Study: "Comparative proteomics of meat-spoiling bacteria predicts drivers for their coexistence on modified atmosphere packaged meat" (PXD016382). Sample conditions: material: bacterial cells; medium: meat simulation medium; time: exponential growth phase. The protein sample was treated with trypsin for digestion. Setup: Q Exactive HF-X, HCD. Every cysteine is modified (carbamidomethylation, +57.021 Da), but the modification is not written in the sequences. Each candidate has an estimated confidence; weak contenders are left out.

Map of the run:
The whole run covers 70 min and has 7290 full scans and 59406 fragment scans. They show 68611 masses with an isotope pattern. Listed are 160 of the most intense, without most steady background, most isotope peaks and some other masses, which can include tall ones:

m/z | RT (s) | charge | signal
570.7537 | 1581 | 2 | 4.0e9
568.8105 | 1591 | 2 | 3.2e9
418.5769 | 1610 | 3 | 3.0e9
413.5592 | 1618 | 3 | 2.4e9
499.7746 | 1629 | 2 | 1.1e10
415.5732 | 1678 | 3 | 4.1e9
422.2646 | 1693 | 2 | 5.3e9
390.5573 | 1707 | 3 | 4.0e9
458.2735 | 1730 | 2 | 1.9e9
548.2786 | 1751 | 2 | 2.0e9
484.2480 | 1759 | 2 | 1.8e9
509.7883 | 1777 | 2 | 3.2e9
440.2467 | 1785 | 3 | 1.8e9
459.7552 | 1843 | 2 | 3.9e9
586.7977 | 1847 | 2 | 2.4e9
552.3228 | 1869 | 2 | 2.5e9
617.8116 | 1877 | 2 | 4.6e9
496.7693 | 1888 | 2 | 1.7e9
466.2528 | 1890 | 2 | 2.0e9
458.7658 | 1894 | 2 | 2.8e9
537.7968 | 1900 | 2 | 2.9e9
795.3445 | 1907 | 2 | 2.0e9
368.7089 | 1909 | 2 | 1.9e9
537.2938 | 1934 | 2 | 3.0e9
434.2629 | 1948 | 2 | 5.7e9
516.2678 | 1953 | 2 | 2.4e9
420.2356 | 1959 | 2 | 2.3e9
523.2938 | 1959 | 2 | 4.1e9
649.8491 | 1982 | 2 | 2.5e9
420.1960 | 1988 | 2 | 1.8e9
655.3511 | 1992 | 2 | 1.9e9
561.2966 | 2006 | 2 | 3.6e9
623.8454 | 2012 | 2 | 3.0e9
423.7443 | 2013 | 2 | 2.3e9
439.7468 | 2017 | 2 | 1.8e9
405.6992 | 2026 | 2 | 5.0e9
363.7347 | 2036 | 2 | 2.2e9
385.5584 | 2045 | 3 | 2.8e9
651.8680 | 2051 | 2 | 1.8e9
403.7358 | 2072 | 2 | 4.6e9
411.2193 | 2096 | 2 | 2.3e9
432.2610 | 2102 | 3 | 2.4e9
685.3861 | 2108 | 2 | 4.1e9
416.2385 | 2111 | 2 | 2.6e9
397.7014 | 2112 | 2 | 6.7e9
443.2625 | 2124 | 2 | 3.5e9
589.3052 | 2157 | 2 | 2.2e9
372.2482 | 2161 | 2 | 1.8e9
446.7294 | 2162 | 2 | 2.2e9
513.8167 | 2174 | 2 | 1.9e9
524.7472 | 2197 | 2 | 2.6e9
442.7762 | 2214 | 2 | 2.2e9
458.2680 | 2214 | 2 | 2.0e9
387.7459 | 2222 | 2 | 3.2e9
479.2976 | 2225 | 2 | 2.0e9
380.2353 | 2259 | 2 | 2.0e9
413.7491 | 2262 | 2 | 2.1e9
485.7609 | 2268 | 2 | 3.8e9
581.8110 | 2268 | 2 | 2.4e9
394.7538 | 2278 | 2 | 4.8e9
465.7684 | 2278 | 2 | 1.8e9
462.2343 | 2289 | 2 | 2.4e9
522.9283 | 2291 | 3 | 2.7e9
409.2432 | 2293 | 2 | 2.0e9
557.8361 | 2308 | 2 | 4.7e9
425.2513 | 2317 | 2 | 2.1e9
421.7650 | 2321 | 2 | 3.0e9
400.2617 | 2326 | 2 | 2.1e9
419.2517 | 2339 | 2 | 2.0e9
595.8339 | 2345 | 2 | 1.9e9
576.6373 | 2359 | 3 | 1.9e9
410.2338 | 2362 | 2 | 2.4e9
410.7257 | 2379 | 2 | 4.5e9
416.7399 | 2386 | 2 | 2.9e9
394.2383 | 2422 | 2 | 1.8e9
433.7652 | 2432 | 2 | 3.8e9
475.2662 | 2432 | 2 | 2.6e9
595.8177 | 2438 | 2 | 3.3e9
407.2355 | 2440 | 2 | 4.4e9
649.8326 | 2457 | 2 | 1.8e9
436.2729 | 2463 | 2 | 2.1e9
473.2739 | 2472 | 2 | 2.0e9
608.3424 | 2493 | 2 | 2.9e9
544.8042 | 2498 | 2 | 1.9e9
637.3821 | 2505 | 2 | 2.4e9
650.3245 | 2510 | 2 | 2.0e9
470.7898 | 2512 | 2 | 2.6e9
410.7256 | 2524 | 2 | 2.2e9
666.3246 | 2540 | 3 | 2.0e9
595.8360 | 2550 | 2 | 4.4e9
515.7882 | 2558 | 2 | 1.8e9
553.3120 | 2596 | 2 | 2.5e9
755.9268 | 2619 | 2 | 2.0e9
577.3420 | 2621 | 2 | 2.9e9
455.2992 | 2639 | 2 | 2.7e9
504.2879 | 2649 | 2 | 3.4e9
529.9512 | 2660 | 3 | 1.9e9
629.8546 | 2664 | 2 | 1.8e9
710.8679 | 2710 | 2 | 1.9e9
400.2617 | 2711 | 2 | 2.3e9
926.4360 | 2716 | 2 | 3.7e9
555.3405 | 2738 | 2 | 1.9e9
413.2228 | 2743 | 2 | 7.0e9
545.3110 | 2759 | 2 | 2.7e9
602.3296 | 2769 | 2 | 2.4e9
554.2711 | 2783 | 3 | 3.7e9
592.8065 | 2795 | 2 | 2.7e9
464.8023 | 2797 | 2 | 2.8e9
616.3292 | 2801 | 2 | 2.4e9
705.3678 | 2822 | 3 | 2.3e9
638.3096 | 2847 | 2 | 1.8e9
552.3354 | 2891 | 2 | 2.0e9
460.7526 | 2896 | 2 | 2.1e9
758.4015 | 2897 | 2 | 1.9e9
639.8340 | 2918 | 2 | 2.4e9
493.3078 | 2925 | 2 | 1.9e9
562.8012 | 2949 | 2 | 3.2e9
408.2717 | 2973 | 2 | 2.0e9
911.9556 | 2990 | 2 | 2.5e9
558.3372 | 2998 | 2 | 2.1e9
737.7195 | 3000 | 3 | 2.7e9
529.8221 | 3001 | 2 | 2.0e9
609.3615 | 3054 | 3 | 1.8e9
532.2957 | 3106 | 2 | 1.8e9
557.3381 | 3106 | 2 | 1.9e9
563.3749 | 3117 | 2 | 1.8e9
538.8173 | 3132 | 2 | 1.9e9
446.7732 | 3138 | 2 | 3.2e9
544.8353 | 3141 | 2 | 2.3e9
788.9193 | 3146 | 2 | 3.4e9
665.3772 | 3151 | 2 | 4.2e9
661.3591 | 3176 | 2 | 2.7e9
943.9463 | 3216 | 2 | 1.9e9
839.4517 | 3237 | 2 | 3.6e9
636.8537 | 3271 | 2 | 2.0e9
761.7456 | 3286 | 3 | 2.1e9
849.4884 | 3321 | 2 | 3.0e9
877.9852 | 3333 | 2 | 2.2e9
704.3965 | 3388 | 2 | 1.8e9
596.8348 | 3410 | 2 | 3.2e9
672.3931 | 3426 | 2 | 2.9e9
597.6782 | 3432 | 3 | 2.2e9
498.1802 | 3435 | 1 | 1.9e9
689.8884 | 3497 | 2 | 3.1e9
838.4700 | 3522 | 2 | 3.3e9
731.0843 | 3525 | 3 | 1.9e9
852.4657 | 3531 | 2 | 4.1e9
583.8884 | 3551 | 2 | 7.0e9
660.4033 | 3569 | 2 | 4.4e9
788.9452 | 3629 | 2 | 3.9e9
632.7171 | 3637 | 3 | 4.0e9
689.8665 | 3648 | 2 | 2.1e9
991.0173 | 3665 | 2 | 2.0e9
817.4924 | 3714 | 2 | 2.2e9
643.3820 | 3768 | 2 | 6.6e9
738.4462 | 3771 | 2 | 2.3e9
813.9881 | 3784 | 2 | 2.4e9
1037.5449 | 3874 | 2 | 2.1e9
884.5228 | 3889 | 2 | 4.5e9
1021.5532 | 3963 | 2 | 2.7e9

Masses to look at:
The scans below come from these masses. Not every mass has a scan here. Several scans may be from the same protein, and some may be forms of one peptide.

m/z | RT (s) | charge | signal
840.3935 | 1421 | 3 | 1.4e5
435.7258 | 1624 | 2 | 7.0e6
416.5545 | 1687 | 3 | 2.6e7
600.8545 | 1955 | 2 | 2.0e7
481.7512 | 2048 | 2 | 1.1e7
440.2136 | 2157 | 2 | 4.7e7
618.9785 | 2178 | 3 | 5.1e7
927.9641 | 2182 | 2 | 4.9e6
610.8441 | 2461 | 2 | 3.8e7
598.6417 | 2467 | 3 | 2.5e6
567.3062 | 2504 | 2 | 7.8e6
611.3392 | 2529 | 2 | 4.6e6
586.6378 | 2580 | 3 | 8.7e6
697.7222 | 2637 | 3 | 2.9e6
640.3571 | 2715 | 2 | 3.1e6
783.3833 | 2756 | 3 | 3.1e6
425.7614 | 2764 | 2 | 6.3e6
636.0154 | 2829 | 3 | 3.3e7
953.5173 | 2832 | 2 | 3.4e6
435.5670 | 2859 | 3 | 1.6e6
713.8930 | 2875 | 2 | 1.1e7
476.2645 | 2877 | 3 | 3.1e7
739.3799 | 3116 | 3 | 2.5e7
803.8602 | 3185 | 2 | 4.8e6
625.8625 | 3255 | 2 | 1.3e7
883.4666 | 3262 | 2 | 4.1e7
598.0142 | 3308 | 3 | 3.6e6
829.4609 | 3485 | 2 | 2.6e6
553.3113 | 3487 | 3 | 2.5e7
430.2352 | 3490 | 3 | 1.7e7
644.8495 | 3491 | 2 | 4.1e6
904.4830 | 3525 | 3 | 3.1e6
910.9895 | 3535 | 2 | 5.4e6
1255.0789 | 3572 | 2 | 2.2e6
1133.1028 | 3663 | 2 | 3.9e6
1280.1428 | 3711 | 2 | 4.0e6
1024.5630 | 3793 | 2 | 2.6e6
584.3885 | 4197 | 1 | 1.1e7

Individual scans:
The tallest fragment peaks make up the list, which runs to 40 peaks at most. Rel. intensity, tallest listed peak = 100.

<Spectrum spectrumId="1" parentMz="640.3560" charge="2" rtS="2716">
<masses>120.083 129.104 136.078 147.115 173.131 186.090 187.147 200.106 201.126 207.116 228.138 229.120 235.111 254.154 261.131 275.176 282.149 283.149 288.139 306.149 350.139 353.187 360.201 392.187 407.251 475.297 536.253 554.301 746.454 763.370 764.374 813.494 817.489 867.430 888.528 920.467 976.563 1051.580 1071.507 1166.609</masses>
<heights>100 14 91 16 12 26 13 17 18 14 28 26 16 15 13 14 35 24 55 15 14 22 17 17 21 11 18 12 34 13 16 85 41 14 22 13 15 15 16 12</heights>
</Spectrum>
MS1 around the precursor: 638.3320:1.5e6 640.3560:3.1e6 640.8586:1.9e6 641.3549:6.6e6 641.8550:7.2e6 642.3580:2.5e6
Leading candidate: IDYAAGTISIAGK, probability 99%
Peaks accounted for: y1-H2O (129.10) | imm(Y) (136.08) | y1 (147.12) | int. AAG (200.11) | a2 (201.13) | b2 (229.12) | y3 (275.18) | int. YAA (306.15) | int. DYA (350.14) | b3 (392.19) | y5 (475.30) | y8 (746.45) | y9 (817.49) | y10 (888.53) | y11 (1051.58) | y12 (1166.61)

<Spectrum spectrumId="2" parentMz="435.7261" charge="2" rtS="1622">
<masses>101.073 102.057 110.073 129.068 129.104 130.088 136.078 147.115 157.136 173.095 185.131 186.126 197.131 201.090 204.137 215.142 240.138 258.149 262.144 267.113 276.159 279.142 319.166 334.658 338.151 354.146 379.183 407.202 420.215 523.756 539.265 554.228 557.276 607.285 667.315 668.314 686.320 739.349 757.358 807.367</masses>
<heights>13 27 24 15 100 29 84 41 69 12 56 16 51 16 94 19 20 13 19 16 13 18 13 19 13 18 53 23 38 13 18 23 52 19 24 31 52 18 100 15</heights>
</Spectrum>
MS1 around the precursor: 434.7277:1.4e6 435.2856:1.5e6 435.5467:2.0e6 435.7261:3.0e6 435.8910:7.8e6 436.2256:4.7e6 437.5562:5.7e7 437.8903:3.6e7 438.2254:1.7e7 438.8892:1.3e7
Leading candidate: EAHDTLGK, probability 98%
Peaks accounted for: a1 (102.06) | imm(H) (110.07) | y1-H2O (129.10) | y1-NH3 (130.09) | y1 (147.12) | a2 (173.10) | y2-H2O (186.13) | b2 (201.09) | y2 (204.14) | y5-H2O(2+) (258.15) | b3 (338.15) | int. HDT (354.15) | b5 (554.23) | b6 (667.32)

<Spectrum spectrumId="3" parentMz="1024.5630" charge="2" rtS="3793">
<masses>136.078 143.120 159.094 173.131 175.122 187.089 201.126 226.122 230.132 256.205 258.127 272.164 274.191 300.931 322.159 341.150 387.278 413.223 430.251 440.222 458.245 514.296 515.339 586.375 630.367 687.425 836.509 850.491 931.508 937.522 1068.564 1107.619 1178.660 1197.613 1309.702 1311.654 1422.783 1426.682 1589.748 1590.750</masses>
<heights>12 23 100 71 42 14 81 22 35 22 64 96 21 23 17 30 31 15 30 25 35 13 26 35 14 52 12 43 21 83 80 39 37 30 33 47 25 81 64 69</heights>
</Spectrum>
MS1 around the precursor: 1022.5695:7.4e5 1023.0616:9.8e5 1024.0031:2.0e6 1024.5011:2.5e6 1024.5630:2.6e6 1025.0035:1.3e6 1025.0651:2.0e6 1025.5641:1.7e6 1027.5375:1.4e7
Leading candidate: VSPQDVLMAGDVGYLTAAIK, probability 90%
Peaks accounted for: imm(Y) (136.08) | y8 (836.51) | y18(2+) (931.51) | y11 (1107.62) | y12 (1178.66) | y13 (1309.70) | y14 (1422.78)
Probable co-eluting peptide: TVAWYDNEMSYTAQLVR/2 at m/z 1023.99, with y1 (175.12) | b2 (201.13) | b3 (272.16) | y2 (274.19) | y3 (387.28) | b4 (458.25) | y4 (515.34) | y5 (586.38) | y6 (687.43) | y7 (850.49) | y8 (937.52) | y9 (1068.56) | y10 (1197.61) | y11 (1311.65) | y12 (1426.68) | y13 (1589.75)

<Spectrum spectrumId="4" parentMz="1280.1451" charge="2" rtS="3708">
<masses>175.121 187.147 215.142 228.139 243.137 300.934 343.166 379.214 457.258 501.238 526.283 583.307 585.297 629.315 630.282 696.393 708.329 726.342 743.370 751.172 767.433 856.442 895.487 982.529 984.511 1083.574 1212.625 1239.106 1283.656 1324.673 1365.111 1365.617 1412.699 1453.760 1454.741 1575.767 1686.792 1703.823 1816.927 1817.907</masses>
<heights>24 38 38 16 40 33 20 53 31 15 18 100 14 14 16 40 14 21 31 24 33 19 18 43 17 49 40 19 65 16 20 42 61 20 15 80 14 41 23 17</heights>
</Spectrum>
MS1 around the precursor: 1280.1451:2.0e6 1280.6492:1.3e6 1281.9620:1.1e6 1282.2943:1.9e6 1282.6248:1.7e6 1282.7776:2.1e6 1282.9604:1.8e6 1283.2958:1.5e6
Leading candidate: LELNDSALQYEAETSQALGFGFR, probability 99%
Peaks accounted for: y1 (175.12) | a2 (215.14) | int. LN (228.14) | b2 (243.14) | int. LND (343.17) | y3 (379.21) | y4 (526.28) | y5 (583.31) | b5 (585.30) | y6 (696.39) | b7-NH3 (726.34) | b7 (743.37) | y7 (767.43) | y8 (895.49) | y9 (982.53) | b9 (984.51) | y10 (1083.57) | y11 (1212.63) | y12 (1283.66) | y13 (1412.70) | y14 (1575.77) | y15-NH3 (1686.79) | y15 (1703.82) | y16 (1816.93)

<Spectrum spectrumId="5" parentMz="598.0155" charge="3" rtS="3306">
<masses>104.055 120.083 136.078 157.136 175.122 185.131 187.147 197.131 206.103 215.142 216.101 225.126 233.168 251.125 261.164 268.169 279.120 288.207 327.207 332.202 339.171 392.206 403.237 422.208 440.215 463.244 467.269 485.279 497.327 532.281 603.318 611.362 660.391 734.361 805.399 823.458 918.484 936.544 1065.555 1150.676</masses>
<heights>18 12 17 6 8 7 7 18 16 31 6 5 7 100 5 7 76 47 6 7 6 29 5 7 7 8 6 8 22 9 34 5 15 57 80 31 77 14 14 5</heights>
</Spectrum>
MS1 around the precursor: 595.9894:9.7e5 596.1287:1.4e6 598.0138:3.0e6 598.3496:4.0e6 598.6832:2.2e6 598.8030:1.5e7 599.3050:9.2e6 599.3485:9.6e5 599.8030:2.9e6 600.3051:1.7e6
Leading candidate: EINTLATLIYYPRPK, probability 90%
Peaks accounted for: imm(Y) (136.08) | a2 (215.14) | b2-H2O (225.13) | b3-H2O (339.17) | b4-H2O (440.22) | y4 (497.33) | y10(2+) (611.36) | y5 (660.39) | y6 (823.46) | y7 (936.54) | y9 (1150.68)
Probable co-eluting peptide: MFLAMAEDIR/2 at m/z 598.80, with y1 (175.12) | b2 (279.12) | y2 (288.21) | b3 (392.21) | y3 (403.24) | b4 (463.24) | y4 (532.28) | y5 (603.32) | y6 (734.36) | y7 (805.40) | y8 (918.48) | y9 (1065.56)

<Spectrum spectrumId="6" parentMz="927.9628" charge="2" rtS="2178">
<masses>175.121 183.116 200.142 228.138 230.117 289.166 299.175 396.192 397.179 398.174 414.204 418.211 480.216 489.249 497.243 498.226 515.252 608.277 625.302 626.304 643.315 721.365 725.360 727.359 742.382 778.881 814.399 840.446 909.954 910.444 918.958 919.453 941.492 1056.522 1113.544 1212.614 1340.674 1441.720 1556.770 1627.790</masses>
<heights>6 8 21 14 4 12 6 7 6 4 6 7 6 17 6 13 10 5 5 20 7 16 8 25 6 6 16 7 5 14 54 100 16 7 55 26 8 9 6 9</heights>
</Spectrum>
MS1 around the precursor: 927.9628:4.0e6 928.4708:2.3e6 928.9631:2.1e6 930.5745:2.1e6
Leading candidate: QVADTQVGDTITHAENR, probability 99%
Peaks accounted for: y1 (175.12) | a2 (200.14) | b2 (228.14) | int. TQ (230.12) | y2 (289.17) | b3 (299.18) | b4-H2O (396.19) | b4-NH3 (397.18) | b4 (414.20) | y3 (418.21) | y4 (489.25) | b5-H2O (497.24) | b5-NH3 (498.23) | b5 (515.25) | b6-H2O (625.30) | y5 (626.30) | b6 (643.32) | y13(2+) (721.37) | b7-NH3 (725.36) | y6 (727.36) | b7 (742.38) | y14(2+) (778.88) | y15(2+) (814.40) | y7 (840.45) | precursor-H2O(2+) (918.96) | precursor-NH3(2+) (919.45) | y8 (941.49) | y9 (1056.52) | y10 (1113.54) | y11 (1212.61) | y12 (1340.67) | y13 (1441.72) | y15 (1627.79)

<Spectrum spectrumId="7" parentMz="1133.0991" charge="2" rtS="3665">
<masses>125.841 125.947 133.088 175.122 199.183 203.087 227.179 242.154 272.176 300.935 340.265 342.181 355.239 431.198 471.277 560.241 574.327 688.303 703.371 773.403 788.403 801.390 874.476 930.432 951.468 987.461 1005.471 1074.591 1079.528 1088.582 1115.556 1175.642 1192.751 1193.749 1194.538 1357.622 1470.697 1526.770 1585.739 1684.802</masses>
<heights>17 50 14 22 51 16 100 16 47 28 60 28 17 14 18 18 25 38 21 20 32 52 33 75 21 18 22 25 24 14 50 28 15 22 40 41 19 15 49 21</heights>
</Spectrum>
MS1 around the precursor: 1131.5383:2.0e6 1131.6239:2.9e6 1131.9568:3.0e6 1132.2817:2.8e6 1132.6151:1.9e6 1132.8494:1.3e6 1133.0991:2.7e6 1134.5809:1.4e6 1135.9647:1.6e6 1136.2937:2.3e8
Leading candidate: LLLLQVDLYDQYSTEAQPR, probability 90%
Peaks accounted for: y1 (175.12) | a2 (199.18) | b2 (227.18) | int. LQ (242.15) | y2 (272.18) | b3 (340.27) | int. LLQ (355.24) | y4 (471.28) | y7 (788.40) | y8 (951.47) | y9 (1079.53) | y11 (1357.62) | y12 (1470.70) | y13 (1585.74) | y14 (1684.80)

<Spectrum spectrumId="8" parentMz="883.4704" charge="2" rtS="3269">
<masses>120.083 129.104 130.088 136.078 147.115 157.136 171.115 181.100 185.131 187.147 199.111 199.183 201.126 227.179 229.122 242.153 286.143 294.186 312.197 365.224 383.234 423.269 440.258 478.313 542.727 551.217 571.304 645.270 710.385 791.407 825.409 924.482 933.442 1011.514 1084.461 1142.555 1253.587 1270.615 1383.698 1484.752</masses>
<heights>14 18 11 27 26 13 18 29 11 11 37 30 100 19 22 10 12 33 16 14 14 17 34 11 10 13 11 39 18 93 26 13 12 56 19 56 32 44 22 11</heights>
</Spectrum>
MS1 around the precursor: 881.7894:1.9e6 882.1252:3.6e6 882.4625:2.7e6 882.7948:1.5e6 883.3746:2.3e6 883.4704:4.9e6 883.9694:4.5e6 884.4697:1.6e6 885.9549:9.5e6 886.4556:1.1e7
Leading candidate: IAPTIQMSVDTADYLK, probability 99%
Peaks accounted for: y1-H2O (129.10) | y1-NH3 (130.09) | imm(Y) (136.08) | y1 (147.12) | a2 (157.14) | int. PT-CO (171.12) | int. PT-H2O (181.10) | b2 (185.13) | int. PT (199.11) | int. IQ (242.15) | int. PTI-H2O (294.19) | int. PTI (312.20) | b4-H2O (365.22) | b4 (383.23) | y3 (423.27) | int. PTIQ (440.26) | b5-H2O (478.31) | y6 (710.39) | y14(2+) (791.41) | y7 (825.41) | y8 (924.48) | y9 (1011.51) | y10 (1142.56) | y11-NH3 (1253.59) | y11 (1270.62) | y12 (1383.70) | y13 (1484.75)

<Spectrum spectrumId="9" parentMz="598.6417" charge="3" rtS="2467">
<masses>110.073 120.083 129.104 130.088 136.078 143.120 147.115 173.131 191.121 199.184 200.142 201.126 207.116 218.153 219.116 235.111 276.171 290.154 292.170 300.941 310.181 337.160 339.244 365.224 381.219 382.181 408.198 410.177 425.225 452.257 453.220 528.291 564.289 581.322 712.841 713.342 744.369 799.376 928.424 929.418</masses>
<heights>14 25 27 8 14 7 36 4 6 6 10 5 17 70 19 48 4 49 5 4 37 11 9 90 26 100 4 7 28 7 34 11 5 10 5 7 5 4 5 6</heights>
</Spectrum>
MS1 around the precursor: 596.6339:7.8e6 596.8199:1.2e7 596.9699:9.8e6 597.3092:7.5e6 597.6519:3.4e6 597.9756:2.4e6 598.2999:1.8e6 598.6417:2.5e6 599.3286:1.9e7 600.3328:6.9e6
Leading candidate: unidentified

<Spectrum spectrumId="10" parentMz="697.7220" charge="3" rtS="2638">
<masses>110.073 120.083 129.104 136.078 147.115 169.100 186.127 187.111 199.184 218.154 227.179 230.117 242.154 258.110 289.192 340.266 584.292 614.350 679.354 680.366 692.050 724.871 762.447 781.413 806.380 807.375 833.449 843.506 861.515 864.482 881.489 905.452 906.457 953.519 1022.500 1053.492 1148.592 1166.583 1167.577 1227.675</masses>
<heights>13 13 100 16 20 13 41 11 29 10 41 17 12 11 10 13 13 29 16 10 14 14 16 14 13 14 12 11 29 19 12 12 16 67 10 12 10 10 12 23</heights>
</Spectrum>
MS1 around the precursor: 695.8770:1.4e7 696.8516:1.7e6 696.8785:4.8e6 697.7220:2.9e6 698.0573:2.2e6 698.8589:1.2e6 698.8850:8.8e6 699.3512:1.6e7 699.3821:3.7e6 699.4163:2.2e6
Leading candidate: GKGSGLINHPDTAAEIIQAAK, probability 90%
Peaks accounted for: imm(H) (110.07) | y1-H2O (129.10) | y1 (147.12) | b2-NH3 (169.10) | b2 (186.13) | y2 (218.15) | y3 (289.19) | precursor-NH3(3+) (692.05) | b15(2+) (724.87) | b16(2+) (781.41) | y8 (843.51) | b9 (864.48) | y17(2+) (881.49) | y19(2+) (953.52) | y12 (1227.68)

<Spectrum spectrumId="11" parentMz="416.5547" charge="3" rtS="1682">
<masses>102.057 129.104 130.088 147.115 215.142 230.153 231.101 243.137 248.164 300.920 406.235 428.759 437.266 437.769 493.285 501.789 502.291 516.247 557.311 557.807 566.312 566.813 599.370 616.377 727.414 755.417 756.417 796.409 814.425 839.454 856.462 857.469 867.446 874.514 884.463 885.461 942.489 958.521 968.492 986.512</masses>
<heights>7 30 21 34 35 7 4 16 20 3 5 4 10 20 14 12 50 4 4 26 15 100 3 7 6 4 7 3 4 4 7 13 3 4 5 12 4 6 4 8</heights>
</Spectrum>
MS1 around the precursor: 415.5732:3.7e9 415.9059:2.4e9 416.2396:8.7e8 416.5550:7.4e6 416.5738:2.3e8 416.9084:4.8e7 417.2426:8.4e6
Leading candidate: unassigned

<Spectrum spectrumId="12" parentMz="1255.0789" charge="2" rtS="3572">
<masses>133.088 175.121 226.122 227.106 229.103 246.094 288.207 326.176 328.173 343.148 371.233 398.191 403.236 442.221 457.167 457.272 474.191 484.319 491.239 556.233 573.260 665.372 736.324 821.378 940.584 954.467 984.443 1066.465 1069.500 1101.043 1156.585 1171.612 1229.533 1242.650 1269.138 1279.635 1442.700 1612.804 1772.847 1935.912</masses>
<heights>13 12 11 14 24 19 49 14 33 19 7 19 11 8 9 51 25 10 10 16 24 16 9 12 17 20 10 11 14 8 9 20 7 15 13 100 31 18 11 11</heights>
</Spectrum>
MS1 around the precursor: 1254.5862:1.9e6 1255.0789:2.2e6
Leading candidate: MNPMVYCGLYPIDSSDYVDLR isolated at M+1, probability 99%
Peaks accounted for: y1 (175.12) | int. PM (229.10) | b2 (246.09) | y2 (288.21) | int. PID (326.18) | int. PMV (328.17) | b3 (343.15) | y3 (403.24) | int. NPMV (442.22) | b4-NH3 (457.17) | b4 (474.19) | int. PMVY (491.24) | b5-NH3 (556.23) | b5 (573.26) | y5 (665.37) | b6 (736.32) | y8 (954.47) | b9 (1066.47) | y9 (1069.50) | b10 (1229.53) | y11 (1279.64) | y12 (1442.70) | y14 (1612.80) | y15 (1772.85) | y16 (1935.91)

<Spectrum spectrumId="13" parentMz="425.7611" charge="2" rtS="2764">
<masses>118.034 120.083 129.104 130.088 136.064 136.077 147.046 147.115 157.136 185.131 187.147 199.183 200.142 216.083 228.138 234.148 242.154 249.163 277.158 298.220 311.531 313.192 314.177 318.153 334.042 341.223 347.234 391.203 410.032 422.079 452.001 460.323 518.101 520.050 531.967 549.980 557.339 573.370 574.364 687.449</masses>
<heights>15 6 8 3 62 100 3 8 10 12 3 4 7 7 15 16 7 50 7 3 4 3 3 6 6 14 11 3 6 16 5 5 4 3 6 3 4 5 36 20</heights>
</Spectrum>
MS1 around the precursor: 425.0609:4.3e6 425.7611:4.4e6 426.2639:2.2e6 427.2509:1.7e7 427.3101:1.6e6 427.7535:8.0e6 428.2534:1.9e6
Leading candidate: YLNLLSK, probability 99%
Peaks accounted for: y1-H2O (129.10) | y1-NH3 (130.09) | imm(Y) (136.08) | y1 (147.12) | int. LN-CO (200.14) | int. LN (228.14) | y2 (234.15) | a2 (249.16) | b2 (277.16) | int. LNL (341.22) | y3 (347.23) | b3 (391.20) | y4 (460.32) | y5-NH3 (557.34) | y5 (574.36) | y6 (687.45)

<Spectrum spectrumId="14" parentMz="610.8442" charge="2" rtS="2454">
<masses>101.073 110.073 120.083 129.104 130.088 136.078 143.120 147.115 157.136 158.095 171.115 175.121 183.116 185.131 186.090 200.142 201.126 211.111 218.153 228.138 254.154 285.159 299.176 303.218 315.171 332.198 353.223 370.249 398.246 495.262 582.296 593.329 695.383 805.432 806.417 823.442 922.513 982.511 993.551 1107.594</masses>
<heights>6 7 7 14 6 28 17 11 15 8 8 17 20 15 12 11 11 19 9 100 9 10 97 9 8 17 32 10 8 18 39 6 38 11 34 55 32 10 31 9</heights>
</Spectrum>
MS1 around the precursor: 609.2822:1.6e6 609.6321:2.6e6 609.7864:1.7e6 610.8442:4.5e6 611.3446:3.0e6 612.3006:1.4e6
Leading candidate: LNAVQLSYNAK, probability 99%
Peaks accounted for: imm(Q) (101.07) | y1-H2O (129.10) | y1-NH3 (130.09) | imm(Y) (136.08) | int. AV-CO (143.12) | y1 (147.12) | int. NA-CO (158.10) | int. AV (171.12) | int. NA (186.09) | a2 (200.14) | y2-NH3 (201.13) | b2-NH3 (211.11) | y2 (218.15) | b2 (228.14) | int. NAV (285.16) | b3 (299.18) | y3-NH3 (315.17) | y3 (332.20) | a4 (370.25) | b4 (398.25) | y4 (495.26) | y5 (582.30) | y6 (695.38) | y7-H2O (805.43) | y7-NH3 (806.42) | y7 (823.44) | y8 (922.51) | y9 (993.55) | y10 (1107.59)

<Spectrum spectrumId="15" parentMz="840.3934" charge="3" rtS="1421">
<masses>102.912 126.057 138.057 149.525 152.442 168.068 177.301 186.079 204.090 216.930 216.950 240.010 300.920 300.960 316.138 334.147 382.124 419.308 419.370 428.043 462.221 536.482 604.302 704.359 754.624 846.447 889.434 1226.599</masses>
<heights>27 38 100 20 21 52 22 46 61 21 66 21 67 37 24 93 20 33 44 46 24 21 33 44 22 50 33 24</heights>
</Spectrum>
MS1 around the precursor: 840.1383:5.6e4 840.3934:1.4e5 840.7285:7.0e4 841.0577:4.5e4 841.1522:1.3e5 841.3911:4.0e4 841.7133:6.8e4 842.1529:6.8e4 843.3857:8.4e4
Leading candidate: no reliable match

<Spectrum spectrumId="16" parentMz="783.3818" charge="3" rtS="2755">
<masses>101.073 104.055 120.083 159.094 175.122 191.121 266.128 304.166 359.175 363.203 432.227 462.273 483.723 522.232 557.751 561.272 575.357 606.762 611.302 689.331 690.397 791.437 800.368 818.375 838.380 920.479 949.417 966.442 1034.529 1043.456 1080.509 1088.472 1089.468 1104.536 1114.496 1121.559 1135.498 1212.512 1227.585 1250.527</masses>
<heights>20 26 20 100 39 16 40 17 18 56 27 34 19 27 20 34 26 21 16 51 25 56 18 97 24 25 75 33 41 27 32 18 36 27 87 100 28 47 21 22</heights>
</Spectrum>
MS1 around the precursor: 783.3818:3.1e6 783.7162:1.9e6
Leading candidate: HQPFTSTEDAISNETDIVSTR, probability 99%
Peaks accounted for: imm(Q) (101.07) | imm(F) (120.08) | y1 (175.12) | b2 (266.13) | y3 (363.20) | y4 (462.27) | b9(2+) (522.23) | b10(2+) (557.75) | y5 (575.36) | b5 (611.30) | y7 (791.44) | y8 (920.48) | y9 (1034.53) | b9 (1043.46) | y10-NH3 (1104.54) | b10 (1114.50) | y10 (1121.56) | b11 (1227.59)
Probable co-eluting peptide: IGETHDGGAQMDWMEQEQER/3 at m/z 783.01, with y2 (304.17) | y3 (432.23) | y4 (561.27) | y5 (689.33) | y6 (818.38) | b9 (838.38) | y7 (949.42) | b10 (966.44) | y8 (1135.50) | b12 (1212.51) | y9 (1250.53)

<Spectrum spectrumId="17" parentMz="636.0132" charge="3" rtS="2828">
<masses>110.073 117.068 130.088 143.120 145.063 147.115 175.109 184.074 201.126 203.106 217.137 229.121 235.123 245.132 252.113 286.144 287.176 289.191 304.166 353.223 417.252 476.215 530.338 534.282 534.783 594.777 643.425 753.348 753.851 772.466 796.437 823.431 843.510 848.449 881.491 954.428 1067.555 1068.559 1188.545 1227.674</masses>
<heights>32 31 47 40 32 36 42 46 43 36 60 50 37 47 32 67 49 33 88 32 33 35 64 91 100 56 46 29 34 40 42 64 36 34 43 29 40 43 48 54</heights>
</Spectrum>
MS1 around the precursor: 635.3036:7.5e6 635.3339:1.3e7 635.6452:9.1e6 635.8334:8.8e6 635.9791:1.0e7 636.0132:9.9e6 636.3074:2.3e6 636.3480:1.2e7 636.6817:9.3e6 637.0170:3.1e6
Against scan 10, the neutral mass is about 185.13 Da lighter. The peaks in common include that scan's y1, y3, y8, y12 and y17(2+).
Leading candidate: GSGLINHPDTAAEIIQAAK, probability 99%
Peaks accounted for: imm(H) (110.07) | a2 (117.07) | y1-NH3 (130.09) | b2 (145.06) | y1 (147.12) | b3-H2O (184.07) | y2-NH3 (201.13) | y3 (289.19) | y4 (417.25) | y5 (530.34) | y6 (643.43) | y7 (772.47) | y15(2+) (796.44) | y8 (843.51) | y17(2+) (881.49) | y12 (1227.67)

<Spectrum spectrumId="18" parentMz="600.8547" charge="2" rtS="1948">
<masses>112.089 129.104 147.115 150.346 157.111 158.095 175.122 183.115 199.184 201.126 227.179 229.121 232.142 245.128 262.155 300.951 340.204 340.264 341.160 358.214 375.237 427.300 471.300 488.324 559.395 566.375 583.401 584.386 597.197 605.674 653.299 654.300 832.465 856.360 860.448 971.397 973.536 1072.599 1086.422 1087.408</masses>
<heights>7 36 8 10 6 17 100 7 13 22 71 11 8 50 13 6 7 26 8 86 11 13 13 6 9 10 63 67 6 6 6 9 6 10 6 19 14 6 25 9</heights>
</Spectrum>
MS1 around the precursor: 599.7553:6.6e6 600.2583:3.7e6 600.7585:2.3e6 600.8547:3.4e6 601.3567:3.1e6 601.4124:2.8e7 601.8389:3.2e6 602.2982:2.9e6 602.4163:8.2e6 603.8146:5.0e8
Leading candidate: KVIENELVEK, probability 90%
Peaks accounted for: y1 (147.12) | y7 (860.45) | y8 (973.54) | y9 (1072.60)

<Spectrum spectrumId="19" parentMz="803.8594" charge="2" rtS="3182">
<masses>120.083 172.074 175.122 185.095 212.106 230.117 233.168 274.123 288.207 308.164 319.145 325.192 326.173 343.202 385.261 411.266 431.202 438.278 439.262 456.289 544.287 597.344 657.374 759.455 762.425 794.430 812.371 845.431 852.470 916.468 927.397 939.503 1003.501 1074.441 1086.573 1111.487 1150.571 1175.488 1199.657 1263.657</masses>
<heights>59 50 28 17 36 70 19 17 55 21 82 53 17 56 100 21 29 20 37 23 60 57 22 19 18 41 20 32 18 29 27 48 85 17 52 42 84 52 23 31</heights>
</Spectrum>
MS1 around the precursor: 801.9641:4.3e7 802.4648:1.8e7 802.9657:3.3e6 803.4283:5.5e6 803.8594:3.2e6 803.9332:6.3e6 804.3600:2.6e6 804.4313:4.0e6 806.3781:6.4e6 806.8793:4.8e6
Leading candidate: GNFITM(ox)DYMDDIR, probability 99%
Peaks accounted for: imm(F) (120.08) | b2 (172.07) | y1 (175.12) | y2 (288.21) | b3 (319.15) | y6 (812.37) | y7 (927.40) | y8 (1074.44) | y9-CH4SO (1111.49) | y9 (1175.49)
Probable co-eluting peptide: QTLLFSATM(ox)PDPIR/2 at m/z 803.43, with b2 (230.12) | b3 (343.20) | y3 (385.26) | b4 (456.29) | y5 (597.34) | y7 (845.43) | y8 (916.47) | y9 (1003.50) | y10 (1150.57) | y11 (1263.66)

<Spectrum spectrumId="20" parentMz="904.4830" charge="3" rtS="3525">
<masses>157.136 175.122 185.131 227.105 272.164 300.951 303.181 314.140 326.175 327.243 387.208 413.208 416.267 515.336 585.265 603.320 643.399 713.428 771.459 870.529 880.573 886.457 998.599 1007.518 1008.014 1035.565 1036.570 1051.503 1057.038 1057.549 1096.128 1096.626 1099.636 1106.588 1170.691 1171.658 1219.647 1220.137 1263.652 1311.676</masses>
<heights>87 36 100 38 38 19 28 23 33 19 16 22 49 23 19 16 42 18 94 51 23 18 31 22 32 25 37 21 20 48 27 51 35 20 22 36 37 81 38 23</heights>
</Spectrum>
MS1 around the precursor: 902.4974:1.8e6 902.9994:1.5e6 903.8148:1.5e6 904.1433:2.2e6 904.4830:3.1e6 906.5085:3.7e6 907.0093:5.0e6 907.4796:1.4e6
Leading candidate: SLGGAIIHPTIEVMQLTEM(ox)ASINNR, probability 30%; or SLGGAIIHPTIEVM(ox)QLTEMASINNR, probability 25%
Localization is not certain.
Fragments explained for the first candidate: y1 (175.12) | y5 (603.32) | y9 (1051.50) | b12-H2O (1171.66)

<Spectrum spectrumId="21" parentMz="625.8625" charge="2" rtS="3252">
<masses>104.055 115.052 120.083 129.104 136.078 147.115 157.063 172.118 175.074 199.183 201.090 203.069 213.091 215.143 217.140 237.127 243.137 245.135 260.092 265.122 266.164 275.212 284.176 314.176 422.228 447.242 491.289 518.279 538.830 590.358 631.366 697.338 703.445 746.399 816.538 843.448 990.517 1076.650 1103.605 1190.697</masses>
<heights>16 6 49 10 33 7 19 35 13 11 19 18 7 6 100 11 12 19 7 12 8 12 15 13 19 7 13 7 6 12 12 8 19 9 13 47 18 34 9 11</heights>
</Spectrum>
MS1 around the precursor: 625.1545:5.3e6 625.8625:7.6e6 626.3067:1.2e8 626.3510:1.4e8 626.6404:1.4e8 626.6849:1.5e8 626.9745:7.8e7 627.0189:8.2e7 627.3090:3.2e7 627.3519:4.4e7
Leading candidate: LIELTNFVSSK, probability 60%
Peaks accounted for: imm(F) (120.08) | y1 (147.12) | a2 (199.18)

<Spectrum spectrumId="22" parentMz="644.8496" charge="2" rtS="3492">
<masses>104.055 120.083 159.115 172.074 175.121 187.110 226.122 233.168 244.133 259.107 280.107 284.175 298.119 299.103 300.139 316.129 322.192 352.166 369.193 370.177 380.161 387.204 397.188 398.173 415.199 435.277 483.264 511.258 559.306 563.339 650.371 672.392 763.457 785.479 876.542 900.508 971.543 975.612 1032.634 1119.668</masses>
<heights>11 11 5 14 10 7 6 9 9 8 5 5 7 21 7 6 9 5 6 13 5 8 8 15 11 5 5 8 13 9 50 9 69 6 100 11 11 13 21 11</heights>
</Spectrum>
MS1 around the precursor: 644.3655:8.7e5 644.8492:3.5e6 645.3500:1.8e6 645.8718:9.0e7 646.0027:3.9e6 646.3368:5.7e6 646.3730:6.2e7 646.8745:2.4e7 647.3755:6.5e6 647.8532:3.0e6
Leading candidate: VSMADLLGAFHK, probability 99%
Peaks accounted for: imm(M) (104.06) | imm(F) (120.08) | a2 (159.12) | b2 (187.11) | y2 (284.18) | b3-H2O (300.14) | y5 (559.31) | y6 (672.39) | y7 (785.48) | y8 (900.51) | y9 (971.54)

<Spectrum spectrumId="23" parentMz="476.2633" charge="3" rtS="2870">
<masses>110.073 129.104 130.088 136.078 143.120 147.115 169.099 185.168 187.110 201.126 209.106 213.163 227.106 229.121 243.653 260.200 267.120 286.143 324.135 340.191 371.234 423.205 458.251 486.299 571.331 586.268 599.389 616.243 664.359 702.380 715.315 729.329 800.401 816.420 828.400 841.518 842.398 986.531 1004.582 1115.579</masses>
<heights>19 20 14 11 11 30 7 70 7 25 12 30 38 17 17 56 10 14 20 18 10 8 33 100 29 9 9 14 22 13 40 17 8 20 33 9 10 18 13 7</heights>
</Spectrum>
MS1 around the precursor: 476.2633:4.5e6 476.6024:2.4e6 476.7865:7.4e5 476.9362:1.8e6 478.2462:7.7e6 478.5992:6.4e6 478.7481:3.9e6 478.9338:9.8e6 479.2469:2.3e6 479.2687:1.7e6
Leading candidate: VDAHYEIIPEIK, probability 99%
Peaks accounted for: imm(H) (110.07) | y1-H2O (129.10) | y1-NH3 (130.09) | imm(Y) (136.08) | y1 (147.12) | a2 (187.11) | int. AH (209.11) | int. PE (227.11) | y4(2+) (243.65) | y2 (260.20) | b3 (286.14) | int. DAH (324.14) | int. IPE (340.19) | y3-H2O (371.23) | b4 (423.21) | y4 (486.30) | b5 (586.27) | y5 (599.39) | y11(2+) (664.36) | b6 (715.32) | a7 (800.40) | b7 (828.40) | y7 (841.52) | y8 (1004.58)

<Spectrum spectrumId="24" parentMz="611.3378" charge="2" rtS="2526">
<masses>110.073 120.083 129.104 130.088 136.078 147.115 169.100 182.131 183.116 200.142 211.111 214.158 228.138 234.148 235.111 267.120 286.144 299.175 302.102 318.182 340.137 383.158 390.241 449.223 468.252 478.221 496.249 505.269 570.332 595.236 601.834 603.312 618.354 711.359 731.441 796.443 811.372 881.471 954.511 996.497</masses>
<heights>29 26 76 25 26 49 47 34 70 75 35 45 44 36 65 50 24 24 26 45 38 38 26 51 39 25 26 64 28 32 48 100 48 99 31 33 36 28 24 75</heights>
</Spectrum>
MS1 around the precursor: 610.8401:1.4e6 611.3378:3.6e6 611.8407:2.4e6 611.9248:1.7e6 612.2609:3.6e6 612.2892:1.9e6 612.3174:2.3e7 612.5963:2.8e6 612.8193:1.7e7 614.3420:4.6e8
Leading candidate: no reliable match

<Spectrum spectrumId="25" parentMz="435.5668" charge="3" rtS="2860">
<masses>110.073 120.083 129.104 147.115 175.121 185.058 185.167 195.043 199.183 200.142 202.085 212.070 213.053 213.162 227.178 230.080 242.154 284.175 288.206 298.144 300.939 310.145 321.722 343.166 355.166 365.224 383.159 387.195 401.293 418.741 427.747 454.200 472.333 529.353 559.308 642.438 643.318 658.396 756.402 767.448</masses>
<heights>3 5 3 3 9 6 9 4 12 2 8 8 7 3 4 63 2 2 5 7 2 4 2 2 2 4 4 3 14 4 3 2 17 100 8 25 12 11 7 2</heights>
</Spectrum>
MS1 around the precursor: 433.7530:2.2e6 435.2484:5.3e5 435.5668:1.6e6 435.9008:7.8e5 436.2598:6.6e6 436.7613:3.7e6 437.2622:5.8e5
Leading candidate: VSM(ox)ADLLGAFHK, probability 90%
Peaks accounted for: imm(H) (110.07) | imm(F) (120.08) | y1 (147.12) | y2 (284.18) | y5 (559.31)

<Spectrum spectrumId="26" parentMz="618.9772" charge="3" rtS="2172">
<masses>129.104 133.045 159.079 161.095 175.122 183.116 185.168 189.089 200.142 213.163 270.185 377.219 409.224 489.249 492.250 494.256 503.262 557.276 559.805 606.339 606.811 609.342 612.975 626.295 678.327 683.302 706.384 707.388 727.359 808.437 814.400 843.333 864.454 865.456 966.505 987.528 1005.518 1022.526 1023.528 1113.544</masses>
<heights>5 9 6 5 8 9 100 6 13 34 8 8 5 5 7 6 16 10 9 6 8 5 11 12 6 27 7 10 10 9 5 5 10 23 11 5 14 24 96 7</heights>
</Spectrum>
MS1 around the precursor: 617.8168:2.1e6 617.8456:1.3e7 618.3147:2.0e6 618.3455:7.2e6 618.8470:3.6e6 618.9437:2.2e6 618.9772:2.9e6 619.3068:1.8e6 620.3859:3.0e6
The same neutral mass as scan 6, in a different charge state and at about the same time. Shared peaks include that scan's y1, y4, y6, y10 and y15(2+).
Leading candidate: QVADTQVGDTITHAENR, probability 90%
Peaks accounted for: y1 (175.12) | a2 (200.14) | y4 (489.25) | y10(2+) (557.28) | y11(2+) (606.81) | precursor-H2O(3+) (612.98) | y6 (727.36) | y15(2+) (814.40) | y10 (1113.54)
Probable co-eluting peptide: VIGTGTTLDTTR/2 at m/z 617.85, with b2 (213.16) | b3 (270.19) | y3 (377.22) | y4 (492.25) | y6 (706.38) | y8 (864.45) | y10 (1022.53)

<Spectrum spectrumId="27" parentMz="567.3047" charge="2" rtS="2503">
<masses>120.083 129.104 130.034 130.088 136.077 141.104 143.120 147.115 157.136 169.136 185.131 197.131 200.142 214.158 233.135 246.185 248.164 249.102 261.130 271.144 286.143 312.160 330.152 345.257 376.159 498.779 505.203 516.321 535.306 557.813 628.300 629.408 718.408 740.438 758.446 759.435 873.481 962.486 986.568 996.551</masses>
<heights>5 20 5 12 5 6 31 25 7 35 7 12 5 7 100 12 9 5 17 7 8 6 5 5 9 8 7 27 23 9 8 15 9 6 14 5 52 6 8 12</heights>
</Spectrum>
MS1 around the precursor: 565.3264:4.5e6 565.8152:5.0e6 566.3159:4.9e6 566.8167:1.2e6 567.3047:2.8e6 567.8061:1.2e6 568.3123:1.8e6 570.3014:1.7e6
Leading candidate: M(ox)IDEIGNVVK, probability 99%
Peaks accounted for: y1-H2O (129.10) | y1-NH3 (130.09) | y1 (147.12) | b2-CH4SO (197.13) | a2 (233.14) | y2 (246.19) | b2 (261.13) | int. GNV (271.14) | b3-CH4SO (312.16) | y3 (345.26) | b3 (376.16) | b4 (505.20) | y5 (516.32) | precursor-CH4SO(2+) (535.31) | y6 (629.41) | y7-H2O (740.44) | y7 (758.45) | y8 (873.48) | y9 (986.57)

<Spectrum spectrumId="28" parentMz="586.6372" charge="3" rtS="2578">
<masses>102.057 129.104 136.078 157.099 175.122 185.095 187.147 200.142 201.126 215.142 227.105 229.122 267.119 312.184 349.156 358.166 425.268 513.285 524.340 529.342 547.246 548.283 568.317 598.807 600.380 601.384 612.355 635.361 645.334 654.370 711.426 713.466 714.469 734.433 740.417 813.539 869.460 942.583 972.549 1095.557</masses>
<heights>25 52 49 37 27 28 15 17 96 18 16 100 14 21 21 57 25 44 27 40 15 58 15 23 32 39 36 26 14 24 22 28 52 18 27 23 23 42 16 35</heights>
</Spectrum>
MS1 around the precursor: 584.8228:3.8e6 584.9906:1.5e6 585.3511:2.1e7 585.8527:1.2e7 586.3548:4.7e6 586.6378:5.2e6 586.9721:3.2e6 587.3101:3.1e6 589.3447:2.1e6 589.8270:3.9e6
Leading candidate: SPYTLTPEESEVIHR, probability 99%
Peaks accounted for: imm(E) (102.06) | imm(Y) (136.08) | a2 (157.10) | y1 (175.12) | b2 (185.10) | y2 (312.18) | y3 (425.27) | y4 (524.34) | y9(2+) (548.28) | y10(2+) (598.81) | b6-H2O (645.33) | y6 (740.42) | y7 (869.46) | y9 (1095.56)
Probable co-eluting peptide: VEEVIAPVVSK/2 at m/z 585.35, with b2 (229.12) | b3 (358.17) | y5 (529.34) | y6 (600.38) | y7 (713.47)

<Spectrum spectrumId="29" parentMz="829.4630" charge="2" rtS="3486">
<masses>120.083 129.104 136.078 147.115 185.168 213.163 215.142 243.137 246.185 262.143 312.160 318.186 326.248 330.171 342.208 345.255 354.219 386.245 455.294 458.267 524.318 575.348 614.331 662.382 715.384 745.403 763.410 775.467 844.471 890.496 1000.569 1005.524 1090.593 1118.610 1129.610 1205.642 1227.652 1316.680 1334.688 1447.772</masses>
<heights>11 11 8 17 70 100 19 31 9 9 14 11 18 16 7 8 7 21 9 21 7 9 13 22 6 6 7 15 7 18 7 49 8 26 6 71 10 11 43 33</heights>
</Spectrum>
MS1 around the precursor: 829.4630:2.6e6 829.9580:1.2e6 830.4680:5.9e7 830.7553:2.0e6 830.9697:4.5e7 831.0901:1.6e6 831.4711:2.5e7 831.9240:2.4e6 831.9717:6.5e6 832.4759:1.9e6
Leading candidate: FGLIHDVLGFTPVDK, probability 90%
Peaks accounted for: imm(F) (120.08) | y1-H2O (129.10) | y1 (147.12) | y2 (262.14) | b3 (318.19) | y4 (458.27) | y11(2+) (614.33) | y7-H2O (745.40) | y7 (763.41) | y10 (1090.59) | y11 (1227.65)

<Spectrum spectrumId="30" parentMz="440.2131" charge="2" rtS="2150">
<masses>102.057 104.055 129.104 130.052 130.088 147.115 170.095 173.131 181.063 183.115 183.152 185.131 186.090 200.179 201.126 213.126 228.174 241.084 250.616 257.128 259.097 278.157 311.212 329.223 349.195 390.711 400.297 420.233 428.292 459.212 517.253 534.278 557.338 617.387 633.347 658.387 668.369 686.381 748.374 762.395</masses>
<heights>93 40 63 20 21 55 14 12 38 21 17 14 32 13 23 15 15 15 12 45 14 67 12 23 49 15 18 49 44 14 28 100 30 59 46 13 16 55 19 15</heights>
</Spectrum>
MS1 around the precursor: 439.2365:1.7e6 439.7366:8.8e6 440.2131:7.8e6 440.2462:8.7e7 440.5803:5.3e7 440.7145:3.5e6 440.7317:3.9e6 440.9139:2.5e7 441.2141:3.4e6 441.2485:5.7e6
Leading candidate: MDLNQMK, probability 95%
Peaks accounted for: imm(M) (104.06) | y1-NH3 (130.09) | y1 (147.12) | y2 (278.16) | y5 (633.35) | y6 (748.37)

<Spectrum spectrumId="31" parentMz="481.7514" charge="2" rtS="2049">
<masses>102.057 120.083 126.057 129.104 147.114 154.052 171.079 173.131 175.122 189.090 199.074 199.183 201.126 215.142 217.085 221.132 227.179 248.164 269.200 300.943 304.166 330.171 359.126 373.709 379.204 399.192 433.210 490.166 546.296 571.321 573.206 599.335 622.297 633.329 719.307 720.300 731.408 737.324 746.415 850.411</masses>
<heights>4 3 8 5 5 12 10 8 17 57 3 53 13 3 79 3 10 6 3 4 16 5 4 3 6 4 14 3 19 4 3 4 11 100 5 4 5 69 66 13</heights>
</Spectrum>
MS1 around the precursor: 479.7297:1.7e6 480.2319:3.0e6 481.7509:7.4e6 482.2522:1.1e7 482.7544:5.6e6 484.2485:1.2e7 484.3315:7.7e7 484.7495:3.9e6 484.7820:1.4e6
Leading candidate: SEISIEER, probability 99%
Peaks accounted for: imm(E) (102.06) | int. IS-CO (173.13) | y1 (175.12) | a2 (189.09) | b2-H2O (199.07) | int. IS (201.13) | b2 (217.09) | y2 (304.17) | b3 (330.17) | y6(2+) (373.71) | b4-H2O (399.19) | y3 (433.21) | y4 (546.30) | y5 (633.33) | y6 (746.42)

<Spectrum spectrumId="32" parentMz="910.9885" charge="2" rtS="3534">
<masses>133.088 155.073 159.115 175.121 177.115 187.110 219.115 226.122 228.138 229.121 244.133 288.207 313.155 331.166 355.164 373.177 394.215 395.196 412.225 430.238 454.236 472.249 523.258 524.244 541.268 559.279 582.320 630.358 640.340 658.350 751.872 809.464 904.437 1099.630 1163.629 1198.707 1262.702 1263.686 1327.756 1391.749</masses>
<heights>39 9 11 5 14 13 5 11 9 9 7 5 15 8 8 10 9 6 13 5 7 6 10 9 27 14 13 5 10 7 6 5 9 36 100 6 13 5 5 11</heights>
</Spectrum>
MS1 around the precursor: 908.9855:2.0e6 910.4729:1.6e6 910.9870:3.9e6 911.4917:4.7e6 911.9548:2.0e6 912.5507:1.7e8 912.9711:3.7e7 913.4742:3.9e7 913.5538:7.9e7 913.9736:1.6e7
Leading candidate: SVGSVEVPQEAFM(ox)AILK, probability 90%
Peaks accounted for: a2 (159.12) | b2 (187.11) | int. AF (219.12) | b3-H2O (226.12) | int. VE (229.12) | b3 (244.13) | b4-H2O (313.16) | b4 (331.17) | int. PQE (355.16) | int. GSVE (373.18) | b5-H2O (412.23) | b5 (430.24) | int. EVPQ (454.24) | b6-H2O (541.27) | b6 (559.28) | y10(2+) (582.32) | a7 (630.36) | b7-H2O (640.34) | b7 (658.35) | y7 (809.46) | y10-CH4SO (1099.63) | y10 (1163.63) | y11-CH4SO (1198.71) | y11 (1262.70) | y12 (1391.75)

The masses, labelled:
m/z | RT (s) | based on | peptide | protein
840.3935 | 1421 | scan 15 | unlabelled | -
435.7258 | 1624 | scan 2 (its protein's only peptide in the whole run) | EAHDTLGK | priA (rests on one peptide)
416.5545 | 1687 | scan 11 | unlabelled | -
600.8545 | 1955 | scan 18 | KVIENELVEK | ABC transporter (A0A1D2KLY8)
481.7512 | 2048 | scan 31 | SEISIEER | scpA
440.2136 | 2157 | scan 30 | MDLNQMK | lepA
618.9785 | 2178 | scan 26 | QVADTQVGDTITHAENR | lepA
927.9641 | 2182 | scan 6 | QVADTQVGDTITHAENR | lepA
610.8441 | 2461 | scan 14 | LNAVQLSYNAK | lepA
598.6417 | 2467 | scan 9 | unlabelled | -
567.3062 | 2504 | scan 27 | M(ox)IDEIGNVVK | ABC transporter (A0A1D2KLY8)
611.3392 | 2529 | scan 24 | unlabelled | -
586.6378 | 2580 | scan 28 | SPYTLTPEESEVIHR | fbp
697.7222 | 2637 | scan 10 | GKGSGLINHPDTAAEIIQAAK | dusC
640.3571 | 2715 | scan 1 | IDYAAGTISIAGK | fbp
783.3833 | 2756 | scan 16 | HQPFTSTEDAISNETDIVSTR | fbp
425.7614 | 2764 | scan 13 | YLNLLSK | fbp
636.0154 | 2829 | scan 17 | GSGLINHPDTAAEIIQAAK | dusC
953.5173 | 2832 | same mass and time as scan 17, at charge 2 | GSGLINHPDTAAEIIQAAK | dusC
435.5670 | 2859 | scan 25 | VSM(ox)ADLLGAFHK | scpA
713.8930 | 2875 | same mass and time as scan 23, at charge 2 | VDAHYEIIPEIK | dusC
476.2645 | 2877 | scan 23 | VDAHYEIIPEIK | dusC
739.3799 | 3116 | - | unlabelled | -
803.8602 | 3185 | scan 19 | GNFITM(ox)DYMDDIR | lepA
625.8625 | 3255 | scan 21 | LIELTNFVSSK (uncertain) | fbp, if the peptide is right
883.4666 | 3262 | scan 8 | IAPTIQMSVDTADYLK | ABC transporter (A0A1D2KLY8)
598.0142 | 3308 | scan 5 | EINTLATLIYYPRPK | fbp
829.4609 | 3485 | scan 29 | FGLIHDVLGFTPVDK | ABC transporter (A0A1D2KLY8)
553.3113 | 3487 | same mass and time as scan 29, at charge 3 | FGLIHDVLGFTPVDK | ABC transporter (A0A1D2KLY8)
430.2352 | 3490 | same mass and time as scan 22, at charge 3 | VSMADLLGAFHK | scpA
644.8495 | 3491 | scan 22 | VSMADLLGAFHK | scpA
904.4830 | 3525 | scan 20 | SLGGAIIHPTIEVMQLTEM(ox)ASINNR (only a guess) | ppnKA, if the peptide is right
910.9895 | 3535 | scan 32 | SVGSVEVPQEAFM(ox)AILK | lepA
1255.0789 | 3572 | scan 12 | MNPMVYCGLYPIDSSDYVDLR isolated at M+1 | lepA
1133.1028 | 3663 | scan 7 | LLLLQVDLYDQYSTEAQPR | dusC
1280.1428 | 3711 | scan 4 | LELNDSALQYEAETSQALGFGFR | lepA
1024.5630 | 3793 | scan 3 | VSPQDVLMAGDVGYLTAAIK | lepA
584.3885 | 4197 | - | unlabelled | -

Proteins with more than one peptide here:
- Scans 1, 5, 13, 16 and 28: 5 peptides of Fructose-1,6-bisphosphatase class 3 (fbp, A0A1D2LZ08). These scans cover residues 8-14, 80-94, 340-352, 368-382 and 591-611 of its 656 residues. Scan 21 may belong here too.
- Scans 3, 4, 6, 12, 14, 19, 26, 30 and 32: 8 peptides of Elongation factor 4 (lepA, A0A1D2JX39). These scans cover residues 1-7, 65-75, 253-289, 300-320, 326-348, 436-448 and 587-603 of its 610 residues.
- Scans 7, 10, 17 and 23: 4 peptides of tRNA-dihydrouridine synthase (dusC, A0A1D2KS62). These scans cover residues 116-136, 184-195 and 259-277 of its 325 residues.
- Scans 8, 18, 27 and 29: 4 peptides of ABC transporter (CNY62_05450, A0A1D2KLY8). These scans cover residues 131-146, 208-222, 263-272 and 302-311 of its 312 residues.
- Scans 22, 25 and 31: 2 peptides of Segregation and condensation protein A (scpA, A0A1D2KAI0). These scans cover residues 147-158 and 176-183 of its 247 residues.